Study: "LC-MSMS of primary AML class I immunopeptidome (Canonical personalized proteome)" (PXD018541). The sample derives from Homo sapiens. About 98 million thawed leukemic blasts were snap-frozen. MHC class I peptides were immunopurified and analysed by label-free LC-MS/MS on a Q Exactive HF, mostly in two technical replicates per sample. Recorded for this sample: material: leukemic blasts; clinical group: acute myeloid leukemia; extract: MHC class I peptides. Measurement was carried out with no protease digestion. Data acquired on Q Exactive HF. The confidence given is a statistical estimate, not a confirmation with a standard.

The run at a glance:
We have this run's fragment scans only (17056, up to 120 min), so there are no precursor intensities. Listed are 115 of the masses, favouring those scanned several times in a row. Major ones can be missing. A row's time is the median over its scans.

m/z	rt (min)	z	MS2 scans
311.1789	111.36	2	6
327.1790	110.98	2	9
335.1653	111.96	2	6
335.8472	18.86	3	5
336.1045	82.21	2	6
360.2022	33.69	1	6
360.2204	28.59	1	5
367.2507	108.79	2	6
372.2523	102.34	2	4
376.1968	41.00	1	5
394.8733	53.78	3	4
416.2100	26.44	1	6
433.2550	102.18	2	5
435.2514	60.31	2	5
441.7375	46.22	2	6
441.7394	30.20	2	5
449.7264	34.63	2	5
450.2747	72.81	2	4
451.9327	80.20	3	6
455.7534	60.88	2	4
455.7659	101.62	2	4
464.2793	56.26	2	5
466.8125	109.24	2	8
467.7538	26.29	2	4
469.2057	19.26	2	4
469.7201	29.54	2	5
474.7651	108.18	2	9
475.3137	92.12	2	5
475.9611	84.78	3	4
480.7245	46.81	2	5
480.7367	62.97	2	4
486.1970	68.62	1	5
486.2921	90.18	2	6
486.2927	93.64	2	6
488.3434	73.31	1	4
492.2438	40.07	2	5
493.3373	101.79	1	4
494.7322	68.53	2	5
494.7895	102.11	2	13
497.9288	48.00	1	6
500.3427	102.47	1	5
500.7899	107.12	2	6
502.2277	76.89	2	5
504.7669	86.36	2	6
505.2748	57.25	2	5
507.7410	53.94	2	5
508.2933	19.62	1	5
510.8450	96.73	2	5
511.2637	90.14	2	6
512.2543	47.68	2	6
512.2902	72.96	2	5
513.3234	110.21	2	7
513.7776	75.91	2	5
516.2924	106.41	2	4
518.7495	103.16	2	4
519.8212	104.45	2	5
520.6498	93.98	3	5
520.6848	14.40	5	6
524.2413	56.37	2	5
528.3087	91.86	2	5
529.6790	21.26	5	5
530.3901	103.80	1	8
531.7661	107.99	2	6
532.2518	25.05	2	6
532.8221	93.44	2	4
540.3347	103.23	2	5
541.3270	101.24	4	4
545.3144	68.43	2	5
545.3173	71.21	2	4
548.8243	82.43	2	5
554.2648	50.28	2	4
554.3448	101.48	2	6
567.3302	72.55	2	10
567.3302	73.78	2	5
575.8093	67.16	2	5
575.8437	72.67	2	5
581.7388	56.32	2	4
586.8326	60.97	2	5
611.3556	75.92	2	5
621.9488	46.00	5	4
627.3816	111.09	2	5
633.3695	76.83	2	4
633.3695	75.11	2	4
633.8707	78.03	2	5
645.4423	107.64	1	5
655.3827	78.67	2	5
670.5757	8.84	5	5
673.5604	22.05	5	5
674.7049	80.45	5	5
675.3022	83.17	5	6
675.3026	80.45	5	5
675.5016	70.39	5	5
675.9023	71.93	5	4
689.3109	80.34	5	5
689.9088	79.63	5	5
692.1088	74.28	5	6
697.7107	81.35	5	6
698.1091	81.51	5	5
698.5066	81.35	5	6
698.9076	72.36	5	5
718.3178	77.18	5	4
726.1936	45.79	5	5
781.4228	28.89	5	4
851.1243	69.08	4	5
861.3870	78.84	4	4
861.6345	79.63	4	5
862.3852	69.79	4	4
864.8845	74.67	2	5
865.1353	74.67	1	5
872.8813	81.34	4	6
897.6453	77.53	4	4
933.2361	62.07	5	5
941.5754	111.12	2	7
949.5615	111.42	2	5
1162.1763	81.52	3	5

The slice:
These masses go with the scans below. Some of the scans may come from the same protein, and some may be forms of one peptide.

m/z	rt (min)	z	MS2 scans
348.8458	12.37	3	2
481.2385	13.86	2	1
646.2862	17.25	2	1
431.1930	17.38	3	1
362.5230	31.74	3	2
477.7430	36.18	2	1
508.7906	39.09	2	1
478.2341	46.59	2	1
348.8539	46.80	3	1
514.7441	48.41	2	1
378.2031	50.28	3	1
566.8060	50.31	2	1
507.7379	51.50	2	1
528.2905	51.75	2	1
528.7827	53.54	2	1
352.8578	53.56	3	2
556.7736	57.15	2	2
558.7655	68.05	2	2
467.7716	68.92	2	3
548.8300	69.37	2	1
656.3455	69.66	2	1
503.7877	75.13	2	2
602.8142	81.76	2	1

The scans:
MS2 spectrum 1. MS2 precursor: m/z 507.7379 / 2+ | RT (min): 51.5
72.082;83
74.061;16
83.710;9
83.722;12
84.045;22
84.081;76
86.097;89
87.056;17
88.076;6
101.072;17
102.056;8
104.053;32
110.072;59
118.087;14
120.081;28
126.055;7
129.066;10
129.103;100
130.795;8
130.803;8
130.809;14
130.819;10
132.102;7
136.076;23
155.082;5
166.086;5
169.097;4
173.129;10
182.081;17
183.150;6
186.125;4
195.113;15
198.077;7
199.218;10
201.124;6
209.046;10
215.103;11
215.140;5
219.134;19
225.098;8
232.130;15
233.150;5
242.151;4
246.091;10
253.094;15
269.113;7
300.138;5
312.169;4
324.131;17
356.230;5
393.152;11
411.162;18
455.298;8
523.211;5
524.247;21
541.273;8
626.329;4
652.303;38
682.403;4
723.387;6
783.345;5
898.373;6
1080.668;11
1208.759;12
What each peak is: 118.087 y1, 232.130 y2, 253.094 b2, 324.131 b3, 411.162 b4, 524.247 b5, 652.303 b6, 783.345 b7, 215.103 y2-NH3, 393.152 b4-H2O, 225.098 a2, 173.129 int. SI-CO, 201.124 int. SI, 242.151 int. IQ, 246.091 int. MN, 72.082 Imm-V, 84.045 Imm-Q-NH3, 86.097 Imm-L/I, 87.056 Imm-N, 101.072 Imm-Q, 104.053 Imm-M, 110.072 Imm-H
Likeliest peptide: DHASIQMNV
Assignment confidence: 99%

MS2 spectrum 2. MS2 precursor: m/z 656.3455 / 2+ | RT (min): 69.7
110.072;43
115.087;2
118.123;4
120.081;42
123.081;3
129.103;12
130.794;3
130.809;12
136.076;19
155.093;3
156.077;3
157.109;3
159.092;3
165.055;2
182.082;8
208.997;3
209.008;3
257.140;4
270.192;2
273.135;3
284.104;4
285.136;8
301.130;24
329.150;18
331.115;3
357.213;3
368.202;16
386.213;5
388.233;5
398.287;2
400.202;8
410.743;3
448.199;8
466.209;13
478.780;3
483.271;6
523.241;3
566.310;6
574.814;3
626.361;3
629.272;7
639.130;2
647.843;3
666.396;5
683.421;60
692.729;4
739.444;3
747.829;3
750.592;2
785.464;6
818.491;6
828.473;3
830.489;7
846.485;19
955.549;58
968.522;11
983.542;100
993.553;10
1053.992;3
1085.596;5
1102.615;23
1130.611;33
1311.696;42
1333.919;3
What each peak is: 182.082 y1, 329.150 y2, 466.209 y3, 629.272 y4, 270.192 b2, 398.287 b3, 683.421 b6, 846.485 b7, 983.542 b8, 1130.611 b9, 448.199 y3-H2O, 666.396 b6-NH3, 828.473 b7-H2O, 483.271 b8-H2O++, 818.491 a7, 955.549 a8, 1102.615 a9, 257.140 int. HF-CO, 273.135 int. YH-CO, 285.136 int. HF, 301.130 int. YH, 110.072 Imm-H, 120.081 Imm-F, 136.076 Imm-Y
Likeliest peptide: RIKLGDYHFY
Assignment confidence: 99%

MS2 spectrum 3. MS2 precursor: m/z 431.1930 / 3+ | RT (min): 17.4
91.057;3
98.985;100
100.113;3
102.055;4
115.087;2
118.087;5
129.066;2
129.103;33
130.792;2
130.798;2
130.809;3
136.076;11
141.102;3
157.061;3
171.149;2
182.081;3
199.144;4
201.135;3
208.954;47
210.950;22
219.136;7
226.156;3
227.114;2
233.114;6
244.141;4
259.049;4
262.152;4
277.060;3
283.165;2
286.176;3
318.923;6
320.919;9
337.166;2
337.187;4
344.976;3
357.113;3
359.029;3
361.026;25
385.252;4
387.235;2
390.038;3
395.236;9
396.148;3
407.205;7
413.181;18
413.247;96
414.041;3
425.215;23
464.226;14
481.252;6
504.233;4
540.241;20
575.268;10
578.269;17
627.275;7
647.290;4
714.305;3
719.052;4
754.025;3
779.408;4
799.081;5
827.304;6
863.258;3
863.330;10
What each peak is: 182.081 y1, 425.215 y3, 540.241 y4, 627.275 y5, 714.305 y6, 244.141 b2, 407.205 b3, 464.226 b4, 578.269 b5, 227.114 b2-NH3, 647.290 b6-H2O, 136.076 Imm-Y
Likeliest peptide: RSYGNSSDSRY
Assignment confidence: 99%

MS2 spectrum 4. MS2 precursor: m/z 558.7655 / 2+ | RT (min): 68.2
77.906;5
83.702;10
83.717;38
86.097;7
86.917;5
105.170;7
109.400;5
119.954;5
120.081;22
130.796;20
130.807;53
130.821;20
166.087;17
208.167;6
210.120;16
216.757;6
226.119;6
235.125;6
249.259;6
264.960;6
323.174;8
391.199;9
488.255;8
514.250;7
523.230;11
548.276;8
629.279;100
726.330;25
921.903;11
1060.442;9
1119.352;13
What each peak is: 166.087 y1, 391.199 y3, 488.255 y4, 514.250 b4, 629.279 b5, 726.330 b6, 323.174 int. PPQ, 120.081 Imm-F
Likeliest peptide: RGWNDPPQF
Assignment confidence: 99%

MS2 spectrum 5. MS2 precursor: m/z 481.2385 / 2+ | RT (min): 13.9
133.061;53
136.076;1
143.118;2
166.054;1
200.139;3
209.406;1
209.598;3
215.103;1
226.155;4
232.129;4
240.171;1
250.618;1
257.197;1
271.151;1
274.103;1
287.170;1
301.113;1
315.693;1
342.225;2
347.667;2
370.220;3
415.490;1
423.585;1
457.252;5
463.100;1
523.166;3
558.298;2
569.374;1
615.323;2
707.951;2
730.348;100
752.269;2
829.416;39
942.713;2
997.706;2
What each peak is: 133.061 y1, 232.129 y2, 271.151 b2, 370.220 b3, 457.252 b4, 558.298 b5, 615.323 b6, 730.348 b7, 829.416 b8, 215.103 y2-NH3, 342.225 a3, 274.103 int. TGD
Likeliest peptide: RNVSTGDVN
Assignment confidence: 99%

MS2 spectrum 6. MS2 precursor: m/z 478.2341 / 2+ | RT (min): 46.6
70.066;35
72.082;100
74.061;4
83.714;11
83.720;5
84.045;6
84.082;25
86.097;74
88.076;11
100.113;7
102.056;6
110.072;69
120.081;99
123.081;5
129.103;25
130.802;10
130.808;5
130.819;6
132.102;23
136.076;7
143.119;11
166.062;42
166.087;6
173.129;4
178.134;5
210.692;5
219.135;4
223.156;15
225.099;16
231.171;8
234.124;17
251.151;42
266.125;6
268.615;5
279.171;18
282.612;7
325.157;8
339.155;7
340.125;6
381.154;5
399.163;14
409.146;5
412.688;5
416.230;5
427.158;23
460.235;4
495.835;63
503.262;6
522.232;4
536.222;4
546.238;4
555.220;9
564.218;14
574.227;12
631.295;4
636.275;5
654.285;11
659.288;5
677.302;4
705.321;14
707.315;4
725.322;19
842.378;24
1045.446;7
What each peak is: 132.102 y1, 279.171 y2, 416.230 y3, 503.262 y4, 705.321 y6, 842.378 y7, 251.151 b2, 677.302 b6, 339.155 b6++, 412.688 b7++, 522.232 b5-H2O, 659.288 b6-H2O, 223.156 a2, 340.125 int. HSD, 427.158 int. HSDS, 86.097 Imm-L/I, 110.072 Imm-H, 120.081 Imm-F
Likeliest peptide: IHSDSHFL
Assignment confidence: 99%

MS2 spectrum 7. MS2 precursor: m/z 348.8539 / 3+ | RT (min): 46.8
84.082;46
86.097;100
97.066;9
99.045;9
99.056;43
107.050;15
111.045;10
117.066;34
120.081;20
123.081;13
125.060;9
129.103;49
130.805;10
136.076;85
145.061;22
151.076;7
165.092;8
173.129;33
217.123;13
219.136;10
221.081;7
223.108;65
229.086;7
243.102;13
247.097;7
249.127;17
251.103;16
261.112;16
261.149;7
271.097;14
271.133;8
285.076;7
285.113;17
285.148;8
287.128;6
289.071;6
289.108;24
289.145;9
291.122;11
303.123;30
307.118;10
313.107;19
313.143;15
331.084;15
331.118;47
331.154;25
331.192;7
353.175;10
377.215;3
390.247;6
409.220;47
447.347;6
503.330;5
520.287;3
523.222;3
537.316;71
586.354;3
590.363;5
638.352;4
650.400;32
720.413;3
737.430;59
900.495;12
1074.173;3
What each peak is: 409.220 y3, 537.316 y4, 650.400 y5, 737.430 y6, 900.495 y7, 145.061 b2, 520.287 y4-NH3, 117.066 a2, 84.082 Imm-K-NH3, 86.097 Imm-L/I, 120.081 Imm-F, 136.076 Imm-Y
Likeliest peptide: GSYSIKSRF
Assignment confidence: 99%

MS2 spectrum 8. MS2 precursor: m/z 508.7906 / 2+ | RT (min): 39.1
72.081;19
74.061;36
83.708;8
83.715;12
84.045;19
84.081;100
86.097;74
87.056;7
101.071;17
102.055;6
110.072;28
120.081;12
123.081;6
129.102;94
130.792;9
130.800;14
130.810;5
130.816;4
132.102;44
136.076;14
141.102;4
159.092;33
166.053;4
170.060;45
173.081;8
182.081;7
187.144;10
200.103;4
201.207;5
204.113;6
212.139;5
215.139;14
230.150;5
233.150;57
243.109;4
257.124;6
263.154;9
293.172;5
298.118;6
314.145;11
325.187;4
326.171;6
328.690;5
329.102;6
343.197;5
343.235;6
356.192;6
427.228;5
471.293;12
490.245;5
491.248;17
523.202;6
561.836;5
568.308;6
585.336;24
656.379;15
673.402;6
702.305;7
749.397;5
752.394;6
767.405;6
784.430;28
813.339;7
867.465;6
What each peak is: 132.102 y1, 233.150 y2, 230.150 b2, 343.235 b3, 471.293 b5, 585.336 b6, 293.172 b6++, 656.379 b7, 328.690 b7++, 784.430 b8, 215.139 y2-H2O, 343.197 y3-H2O, 212.139 b2-H2O, 568.308 b6-NH3, 767.405 b8-NH3, 867.465 b9-H2O, 243.109 int. GAN, 257.124 int. ANA, 314.145 int. NAQ, 356.192 int. LGAN, 74.061 Imm-T, 84.045 Imm-Q-NH3, 84.081 Imm-K-NH3, 86.097 Imm-L/I, 87.056 Imm-N, 101.071 Imm-Q
Likeliest peptide: KTLGANAQTL
Assignment confidence: 99%

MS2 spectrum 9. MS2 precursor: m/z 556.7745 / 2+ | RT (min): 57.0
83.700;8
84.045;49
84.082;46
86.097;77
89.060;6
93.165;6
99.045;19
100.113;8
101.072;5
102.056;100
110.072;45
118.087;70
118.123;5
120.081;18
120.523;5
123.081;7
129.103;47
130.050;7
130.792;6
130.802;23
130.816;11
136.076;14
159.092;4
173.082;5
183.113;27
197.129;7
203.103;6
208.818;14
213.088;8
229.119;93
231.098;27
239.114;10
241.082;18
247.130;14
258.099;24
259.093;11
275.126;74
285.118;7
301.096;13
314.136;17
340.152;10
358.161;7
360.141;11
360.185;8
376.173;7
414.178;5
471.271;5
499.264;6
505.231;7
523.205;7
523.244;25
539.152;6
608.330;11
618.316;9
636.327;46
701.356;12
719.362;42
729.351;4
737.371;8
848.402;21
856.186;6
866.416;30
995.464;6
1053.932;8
What each peak is: 118.087 y1, 247.130 y2, 275.126 b2, 376.173 b3, 523.244 b4, 636.327 b5, 737.371 b6, 866.416 b7, 995.464 b8, 229.119 y2-H2O, 358.161 b3-H2O, 505.231 b4-H2O, 618.316 b5-H2O, 719.362 b6-H2O, 360.185 b6-H2O++, 848.402 b7-H2O, 608.330 a5, 203.103 int. TE-CO, 213.088 int. TE-H2O, 231.098 int. TE, 239.114 int. HT, 241.082 int. EE-H2O, 259.093 int. EE, 360.141 int. TEE, 499.264 int. HTFL, 84.045 Imm-E-H2O, 86.097 Imm-L/I, 102.056 Imm-E, 110.072 Imm-H, 120.081 Imm-F
Likeliest peptide: HHTFLTEEV
Assignment confidence: 99%

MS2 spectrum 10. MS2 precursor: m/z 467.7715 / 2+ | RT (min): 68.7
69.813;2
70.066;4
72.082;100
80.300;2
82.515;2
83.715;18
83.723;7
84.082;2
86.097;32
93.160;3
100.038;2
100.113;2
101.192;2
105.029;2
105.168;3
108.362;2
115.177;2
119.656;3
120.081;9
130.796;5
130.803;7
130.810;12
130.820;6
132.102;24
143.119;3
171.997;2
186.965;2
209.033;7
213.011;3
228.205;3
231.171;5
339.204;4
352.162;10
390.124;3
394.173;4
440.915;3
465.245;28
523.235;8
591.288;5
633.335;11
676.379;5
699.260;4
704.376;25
What each peak is: 132.102 y1, 231.171 y2, 352.162 b3, 465.245 b4, 633.335 b6, 704.376 b7, 676.379 a7, 339.204 int. PAAV, 70.066 Imm-P, 72.082 Imm-V, 86.097 Imm-L/I
Likeliest peptide: VHDLPAAVL
Assignment confidence: 99%

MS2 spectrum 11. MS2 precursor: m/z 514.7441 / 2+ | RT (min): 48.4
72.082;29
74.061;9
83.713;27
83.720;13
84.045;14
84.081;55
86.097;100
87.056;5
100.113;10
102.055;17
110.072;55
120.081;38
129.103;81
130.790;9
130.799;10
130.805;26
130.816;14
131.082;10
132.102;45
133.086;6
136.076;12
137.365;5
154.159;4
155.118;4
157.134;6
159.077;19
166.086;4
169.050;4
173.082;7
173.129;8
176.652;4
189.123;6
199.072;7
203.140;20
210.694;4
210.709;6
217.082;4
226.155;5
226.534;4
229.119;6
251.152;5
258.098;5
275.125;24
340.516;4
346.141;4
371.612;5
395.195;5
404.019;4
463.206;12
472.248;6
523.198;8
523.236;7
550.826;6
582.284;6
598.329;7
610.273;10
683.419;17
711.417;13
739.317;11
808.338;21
What each peak is: 132.102 y1, 203.140 y2, 275.125 b2, 463.206 b4, 610.273 b5, 739.317 b6, 808.338 b7-H2O, 74.061 Imm-T, 84.045 Imm-E-H2O, 86.097 Imm-L/I, 102.055 Imm-E, 110.072 Imm-H, 120.081 Imm-F
Likeliest peptide: HHSTFESAL
Assignment confidence: 99%

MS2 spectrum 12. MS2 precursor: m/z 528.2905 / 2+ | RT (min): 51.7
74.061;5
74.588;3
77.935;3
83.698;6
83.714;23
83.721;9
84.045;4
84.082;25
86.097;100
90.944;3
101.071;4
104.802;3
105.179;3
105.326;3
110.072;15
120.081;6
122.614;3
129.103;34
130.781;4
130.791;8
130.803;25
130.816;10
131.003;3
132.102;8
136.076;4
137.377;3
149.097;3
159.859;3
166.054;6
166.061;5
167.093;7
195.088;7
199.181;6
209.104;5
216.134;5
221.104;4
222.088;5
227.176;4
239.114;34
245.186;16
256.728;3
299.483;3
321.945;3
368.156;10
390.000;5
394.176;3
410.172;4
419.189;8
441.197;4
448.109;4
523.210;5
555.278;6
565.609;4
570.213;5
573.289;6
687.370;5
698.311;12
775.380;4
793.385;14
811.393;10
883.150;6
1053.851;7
What each peak is: 132.102 y1, 245.186 y2, 239.114 b2, 368.156 b3, 570.213 b5, 698.311 b6, 811.393 b7, 227.176 y2-H2O, 221.104 b2-H2O, 793.385 b7-H2O, 74.061 a1, 216.134 int. SK, 84.045 Imm-E-H2O, 84.082 Imm-K-NH3, 86.097 Imm-L/I, 110.072 Imm-H
Likeliest peptide: THEDSKILL
Assignment confidence: 99%

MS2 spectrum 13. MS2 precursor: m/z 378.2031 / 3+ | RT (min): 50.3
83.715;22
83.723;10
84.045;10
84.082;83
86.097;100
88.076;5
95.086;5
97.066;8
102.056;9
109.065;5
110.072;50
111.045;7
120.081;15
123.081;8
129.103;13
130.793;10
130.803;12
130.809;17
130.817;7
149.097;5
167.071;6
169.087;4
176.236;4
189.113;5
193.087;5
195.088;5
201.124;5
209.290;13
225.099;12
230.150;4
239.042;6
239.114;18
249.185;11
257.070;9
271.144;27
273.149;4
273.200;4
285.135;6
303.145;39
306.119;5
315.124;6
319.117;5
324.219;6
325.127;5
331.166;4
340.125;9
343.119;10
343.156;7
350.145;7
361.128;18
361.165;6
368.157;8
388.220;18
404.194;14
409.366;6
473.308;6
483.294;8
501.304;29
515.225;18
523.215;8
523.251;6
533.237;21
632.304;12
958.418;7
What each peak is: 303.145 y2, 404.194 y3, 533.237 y4, 632.304 y5, 230.150 b2, 388.220 b4, 501.304 b5, 285.135 y2-H2O, 515.225 y4-H2O, 483.294 b5-H2O, 473.308 a5, 350.145 int. ETH-H2O, 368.157 int. ETH, 84.045 Imm-E-H2O, 84.082 Imm-K-NH3, 86.097 Imm-L/I, 102.056 Imm-E, 110.072 Imm-H, 120.081 Imm-F
Likeliest peptide: KTTGIVETHF
Assignment confidence: 99%

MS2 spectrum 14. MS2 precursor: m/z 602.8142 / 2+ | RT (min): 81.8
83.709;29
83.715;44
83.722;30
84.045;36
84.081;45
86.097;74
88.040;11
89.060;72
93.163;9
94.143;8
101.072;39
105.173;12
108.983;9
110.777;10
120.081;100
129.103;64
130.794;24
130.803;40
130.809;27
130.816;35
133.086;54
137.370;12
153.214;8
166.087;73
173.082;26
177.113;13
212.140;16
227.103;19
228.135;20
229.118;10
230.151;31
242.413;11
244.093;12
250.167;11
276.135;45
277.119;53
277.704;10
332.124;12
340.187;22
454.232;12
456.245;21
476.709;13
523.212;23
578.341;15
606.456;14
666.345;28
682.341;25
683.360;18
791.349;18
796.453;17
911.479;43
What each peak is: 166.087 y1, 230.151 b2, 456.245 b4, 683.360 b6, 796.453 b7, 911.479 b8, 276.135 y2-H2O, 277.119 y2-NH3, 212.140 b2-H2O, 666.345 b6-NH3, 340.187 int. PEL, 454.232 int. PELN, 682.341 int. PELNLD, 84.045 Imm-E-H2O, 84.081 Imm-K-NH3, 86.097 Imm-L/I, 88.040 Imm-D, 101.072 Imm-Q, 120.081 Imm-F
Likeliest peptide: KTPELNLDQF
Assignment confidence: 99%

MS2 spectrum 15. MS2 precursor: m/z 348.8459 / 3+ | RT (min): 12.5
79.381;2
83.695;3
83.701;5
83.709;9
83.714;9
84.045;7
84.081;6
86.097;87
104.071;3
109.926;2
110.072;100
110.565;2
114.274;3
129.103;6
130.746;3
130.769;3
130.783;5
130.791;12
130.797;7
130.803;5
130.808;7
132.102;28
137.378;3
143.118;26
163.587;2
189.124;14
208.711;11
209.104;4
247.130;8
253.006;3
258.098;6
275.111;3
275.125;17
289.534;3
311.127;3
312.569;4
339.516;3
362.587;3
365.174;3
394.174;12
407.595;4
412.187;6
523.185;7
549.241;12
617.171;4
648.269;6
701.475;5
What each peak is: 132.102 y1, 189.124 y2, 275.125 b2, 412.187 b3, 549.241 b4, 394.174 b3-H2O, 247.130 a2, 209.104 int. HA, 86.097 Imm-L/I, 110.072 Imm-H
Likeliest peptide: HHHHHAVGL
Assignment confidence: 99%

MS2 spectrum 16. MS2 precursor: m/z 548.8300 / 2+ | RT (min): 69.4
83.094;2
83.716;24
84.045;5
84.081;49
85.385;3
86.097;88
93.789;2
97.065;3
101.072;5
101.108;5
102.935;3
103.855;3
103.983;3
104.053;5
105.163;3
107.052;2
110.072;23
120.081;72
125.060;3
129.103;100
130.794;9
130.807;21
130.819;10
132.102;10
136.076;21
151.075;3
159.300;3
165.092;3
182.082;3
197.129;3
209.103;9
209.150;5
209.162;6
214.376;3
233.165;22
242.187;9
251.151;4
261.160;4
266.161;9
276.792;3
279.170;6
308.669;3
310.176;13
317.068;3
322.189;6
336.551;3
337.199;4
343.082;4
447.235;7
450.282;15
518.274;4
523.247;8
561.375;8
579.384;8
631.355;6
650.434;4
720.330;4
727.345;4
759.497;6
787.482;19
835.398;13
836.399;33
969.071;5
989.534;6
What each peak is: 182.082 y1, 310.176 y2, 447.235 y3, 518.274 y4, 631.355 y5, 579.384 b5, 650.434 b6, 787.482 b7, 561.375 b5-H2O, 84.045 a1, 197.129 a2, 322.189 int. LAH, 337.199 int. AHK, 450.282 int. KLAH, 84.081 Imm-K-NH3, 86.097 Imm-L/I, 101.072 Imm-Q, 101.108 Imm-K, 110.072 Imm-H, 136.076 Imm-Y
Likeliest peptide: [-17.0265]-QLLKLAHKY
Assignment confidence: 99%

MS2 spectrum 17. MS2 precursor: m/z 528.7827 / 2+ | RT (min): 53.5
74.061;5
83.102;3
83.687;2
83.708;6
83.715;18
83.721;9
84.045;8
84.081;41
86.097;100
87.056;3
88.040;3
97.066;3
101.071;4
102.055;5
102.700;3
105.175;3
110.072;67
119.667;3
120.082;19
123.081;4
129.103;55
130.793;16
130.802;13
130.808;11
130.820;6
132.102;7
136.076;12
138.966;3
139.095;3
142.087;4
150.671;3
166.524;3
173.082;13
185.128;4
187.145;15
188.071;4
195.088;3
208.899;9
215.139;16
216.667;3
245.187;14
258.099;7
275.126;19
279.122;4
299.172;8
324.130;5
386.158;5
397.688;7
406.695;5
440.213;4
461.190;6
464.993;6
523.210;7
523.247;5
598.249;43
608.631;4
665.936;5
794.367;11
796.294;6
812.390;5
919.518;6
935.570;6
What each peak is: 132.102 y1, 245.187 y2, 275.126 b2, 461.190 b4, 598.249 b5, 406.695 b7++, 386.158 b3-H2O, 794.367 b7-H2O, 397.688 b7-H2O++, 187.145 int. LT-CO, 195.088 int. GH, 215.139 int. LT, 324.130 int. HEG, 74.061 Imm-T, 84.045 Imm-E-H2O, 86.097 Imm-L/I, 102.055 Imm-E, 110.072 Imm-H
Likeliest peptide: HHEGHLTLL
Assignment confidence: 99%

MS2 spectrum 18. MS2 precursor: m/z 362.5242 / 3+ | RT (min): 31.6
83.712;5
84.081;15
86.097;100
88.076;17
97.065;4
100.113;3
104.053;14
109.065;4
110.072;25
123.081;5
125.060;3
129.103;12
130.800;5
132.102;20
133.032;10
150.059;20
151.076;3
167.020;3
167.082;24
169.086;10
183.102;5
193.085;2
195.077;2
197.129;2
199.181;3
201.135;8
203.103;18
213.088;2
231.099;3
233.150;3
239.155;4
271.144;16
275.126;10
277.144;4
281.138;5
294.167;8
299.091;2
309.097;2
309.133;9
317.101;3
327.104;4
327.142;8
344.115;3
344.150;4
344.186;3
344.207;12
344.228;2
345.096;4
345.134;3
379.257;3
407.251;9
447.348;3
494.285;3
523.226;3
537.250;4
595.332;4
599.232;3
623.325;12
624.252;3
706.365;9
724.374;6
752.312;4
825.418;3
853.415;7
What each peak is: 132.102 y1, 233.150 y2, 294.167 b2, 407.251 b3, 494.285 b4, 623.325 b5, 724.374 b6, 853.415 b7, 277.144 b2-NH3, 706.365 b6-H2O, 379.257 a3, 595.332 a5, 825.418 a7, 86.097 Imm-L/I, 110.072 Imm-H
Likeliest peptide: RHISETETL
Assignment confidence: 99%

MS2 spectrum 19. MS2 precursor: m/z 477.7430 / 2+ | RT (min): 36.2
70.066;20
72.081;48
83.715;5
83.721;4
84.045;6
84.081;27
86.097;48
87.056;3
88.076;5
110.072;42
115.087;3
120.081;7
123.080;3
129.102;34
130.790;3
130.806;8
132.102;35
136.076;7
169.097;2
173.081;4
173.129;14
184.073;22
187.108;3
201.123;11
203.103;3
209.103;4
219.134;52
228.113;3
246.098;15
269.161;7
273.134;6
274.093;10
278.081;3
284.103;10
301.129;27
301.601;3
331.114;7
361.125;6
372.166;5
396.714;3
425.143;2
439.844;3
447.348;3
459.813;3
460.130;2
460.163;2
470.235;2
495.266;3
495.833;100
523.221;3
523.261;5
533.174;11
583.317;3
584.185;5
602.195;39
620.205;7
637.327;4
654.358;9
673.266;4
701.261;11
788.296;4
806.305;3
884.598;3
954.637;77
What each peak is: 132.102 y1, 269.161 y2, 470.235 y4, 583.317 y5, 654.358 y6, 301.129 b2, 372.166 b3, 637.327 y6-NH3, 273.134 a2, 86.097 Imm-L/I, 87.056 Imm-N, 110.072 Imm-H, 136.076 Imm-Y
Likeliest peptide: YHAISNHL
Assignment confidence: 99%

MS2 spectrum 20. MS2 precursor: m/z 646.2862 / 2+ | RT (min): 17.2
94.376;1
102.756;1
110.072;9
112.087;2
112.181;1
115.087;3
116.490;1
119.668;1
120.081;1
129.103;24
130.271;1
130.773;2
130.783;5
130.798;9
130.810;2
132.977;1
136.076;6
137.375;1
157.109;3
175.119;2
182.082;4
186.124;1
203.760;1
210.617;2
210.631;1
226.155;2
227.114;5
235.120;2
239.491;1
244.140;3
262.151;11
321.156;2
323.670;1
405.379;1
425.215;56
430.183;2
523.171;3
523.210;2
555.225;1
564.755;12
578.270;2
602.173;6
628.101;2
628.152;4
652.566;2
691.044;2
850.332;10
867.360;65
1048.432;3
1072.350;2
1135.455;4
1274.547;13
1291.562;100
Same neutral mass as scan 3, at another charge and at about the same time. The peaks in common include scan 3's b2, b5, y1 and y3.
What each peak is: 182.082 y1, 425.215 y3, 1048.432 y9, 1135.455 y10, 244.140 b2, 578.270 b5, 867.360 b8, 321.156 y2-NH3, 523.210 y4-NH3, 227.114 b2-NH3, 850.332 b8-NH3, 1291.562 parent, 112.087 Imm-R-NH3, 136.076 Imm-Y
Likeliest peptide: RSYGNSSDSRY
Assignment confidence: 99%

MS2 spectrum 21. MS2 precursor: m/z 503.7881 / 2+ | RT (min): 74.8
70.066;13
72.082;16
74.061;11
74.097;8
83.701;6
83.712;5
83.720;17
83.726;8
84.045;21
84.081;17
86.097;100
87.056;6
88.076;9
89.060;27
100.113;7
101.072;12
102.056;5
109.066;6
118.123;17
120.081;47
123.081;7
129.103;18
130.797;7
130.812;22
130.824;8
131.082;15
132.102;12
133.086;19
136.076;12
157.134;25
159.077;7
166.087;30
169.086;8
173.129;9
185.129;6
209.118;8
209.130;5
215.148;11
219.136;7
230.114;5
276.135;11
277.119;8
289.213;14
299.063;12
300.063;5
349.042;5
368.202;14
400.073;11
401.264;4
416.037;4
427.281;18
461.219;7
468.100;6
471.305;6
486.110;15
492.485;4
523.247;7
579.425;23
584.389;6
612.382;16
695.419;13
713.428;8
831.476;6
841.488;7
What each peak is: 166.087 y1, 159.077 b2, 230.114 b3, 612.382 b6, 713.428 b7, 841.488 b8, 276.135 y2-H2O, 277.119 y2-NH3, 831.476 y7-NH3, 695.419 b7-H2O, 131.082 a2, 584.389 a6, 74.061 Imm-T, 84.045 Imm-Q-NH3, 86.097 Imm-L/I, 101.072 Imm-Q, 120.081 Imm-F
Likeliest peptide: GTALRITQF
Assignment confidence: 85%

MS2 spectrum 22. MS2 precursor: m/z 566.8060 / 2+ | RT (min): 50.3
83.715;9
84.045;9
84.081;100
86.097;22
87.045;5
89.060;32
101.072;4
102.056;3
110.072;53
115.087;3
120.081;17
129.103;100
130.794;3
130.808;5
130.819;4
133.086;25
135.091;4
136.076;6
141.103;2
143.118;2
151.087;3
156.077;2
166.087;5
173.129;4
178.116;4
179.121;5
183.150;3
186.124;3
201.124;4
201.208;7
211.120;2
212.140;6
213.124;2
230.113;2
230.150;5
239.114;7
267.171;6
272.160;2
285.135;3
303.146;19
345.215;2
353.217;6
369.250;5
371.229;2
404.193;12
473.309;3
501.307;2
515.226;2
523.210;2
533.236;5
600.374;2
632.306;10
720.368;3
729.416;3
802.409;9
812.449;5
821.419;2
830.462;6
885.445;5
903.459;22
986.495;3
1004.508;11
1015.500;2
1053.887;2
The same neutral mass as scan 13, at another charge and at about the same time. Recurring here: that scan's b2, b5, y2, y3, y4 and y5.
What each peak is: 166.087 y1, 303.146 y2, 404.193 y3, 533.236 y4, 632.306 y5, 802.409 y7, 903.459 y8, 1004.508 y9, 230.150 b2, 501.307 b5, 600.374 b6, 729.416 b7, 830.462 b8, 285.135 y2-H2O, 515.226 y4-H2O, 885.445 y8-H2O, 986.495 y9-H2O, 212.140 b2-H2O, 213.124 b2-NH3, 812.449 b8-H2O, 473.309 a5, 272.160 int. TGI, 371.229 int. TGIV, 84.045 Imm-E-H2O, 84.081 Imm-K-NH3, 86.097 Imm-L/I, 102.056 Imm-E, 110.072 Imm-H, 120.081 Imm-F
Likeliest peptide: KTTGIVETHF
Assignment confidence: 99%

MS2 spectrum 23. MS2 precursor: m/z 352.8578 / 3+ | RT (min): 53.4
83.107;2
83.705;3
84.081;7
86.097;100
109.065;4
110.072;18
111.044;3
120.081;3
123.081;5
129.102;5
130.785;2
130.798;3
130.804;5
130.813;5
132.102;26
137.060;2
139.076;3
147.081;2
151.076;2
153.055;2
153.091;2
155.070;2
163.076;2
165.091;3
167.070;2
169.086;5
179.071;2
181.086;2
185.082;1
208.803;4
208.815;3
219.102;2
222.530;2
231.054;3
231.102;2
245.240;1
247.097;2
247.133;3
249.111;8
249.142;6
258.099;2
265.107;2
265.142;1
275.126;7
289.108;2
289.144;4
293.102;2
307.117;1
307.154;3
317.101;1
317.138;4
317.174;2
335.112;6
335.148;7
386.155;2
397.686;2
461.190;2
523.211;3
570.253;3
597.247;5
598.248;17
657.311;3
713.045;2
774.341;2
Same neutral mass as scan 17, at another charge and at about the same time. Recurring here: that scan's b2, b4, b5 and y1.
What each peak is: 132.102 y1, 275.126 b2, 461.190 b4, 231.102 b4++, 598.248 b5, 386.155 b3-H2O, 397.686 b7-H2O++, 247.133 a2, 570.253 a5, 86.097 Imm-L/I, 110.072 Imm-H
Likeliest peptide: HHEGHLTLL
Assignment confidence: 95%

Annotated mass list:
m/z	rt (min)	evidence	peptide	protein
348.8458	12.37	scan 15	HHHHHAVGL	CBX4
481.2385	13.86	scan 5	RNVSTGDVN	KRT10 (or a close relative), a contaminant
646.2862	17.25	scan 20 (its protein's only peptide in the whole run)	RSYGNSSDSRY	SELENOK (rests on one peptide)
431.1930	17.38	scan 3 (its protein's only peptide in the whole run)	RSYGNSSDSRY	SELENOK (rests on one peptide)
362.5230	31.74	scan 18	RHISETETL	AKAP9
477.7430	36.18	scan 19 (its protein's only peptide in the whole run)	YHAISNHL	TTI2 (rests on one peptide)
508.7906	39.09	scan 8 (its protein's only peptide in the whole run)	KTLGANAQTL	ANAPC7 (rests on one peptide)
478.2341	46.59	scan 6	IHSDSHFL	PIKFYVE
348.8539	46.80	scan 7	GSYSIKSRF	ARHGDIA
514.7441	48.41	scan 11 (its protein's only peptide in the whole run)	HHSTFESAL	BRIP1 (rests on one peptide)
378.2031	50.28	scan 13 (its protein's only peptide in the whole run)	KTTGIVETHF	GNAI2 (or a close relative) (rests on one peptide)
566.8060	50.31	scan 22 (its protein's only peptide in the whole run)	KTTGIVETHF	GNAI2 (or a close relative) (rests on one peptide)
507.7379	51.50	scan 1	DHASIQMNV	RPS21
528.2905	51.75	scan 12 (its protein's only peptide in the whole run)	THEDSKILL	GTF3C4 (rests on one peptide)
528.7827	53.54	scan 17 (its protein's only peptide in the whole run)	HHEGHLTLL	DROSHA (rests on one peptide)
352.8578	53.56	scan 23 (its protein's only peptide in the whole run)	HHEGHLTLL	DROSHA (rests on one peptide)
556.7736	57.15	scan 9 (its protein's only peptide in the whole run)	HHTFLTEEV	TRIM5 (rests on one peptide)
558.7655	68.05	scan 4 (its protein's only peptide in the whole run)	RGWNDPPQF	SRA1 (rests on one peptide)
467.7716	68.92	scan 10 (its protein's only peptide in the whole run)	VHDLPAAVL	PSMG1 (rests on one peptide)
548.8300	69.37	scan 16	[-17.0265]-QLLKLAHKY	RPL7A
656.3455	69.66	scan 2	RIKLGDYHFY	SEL1L
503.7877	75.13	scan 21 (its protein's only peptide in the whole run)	GTALRITQF	TTN (rests on one peptide)
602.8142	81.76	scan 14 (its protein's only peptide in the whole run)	KTPELNLDQF	CANX (rests on one peptide)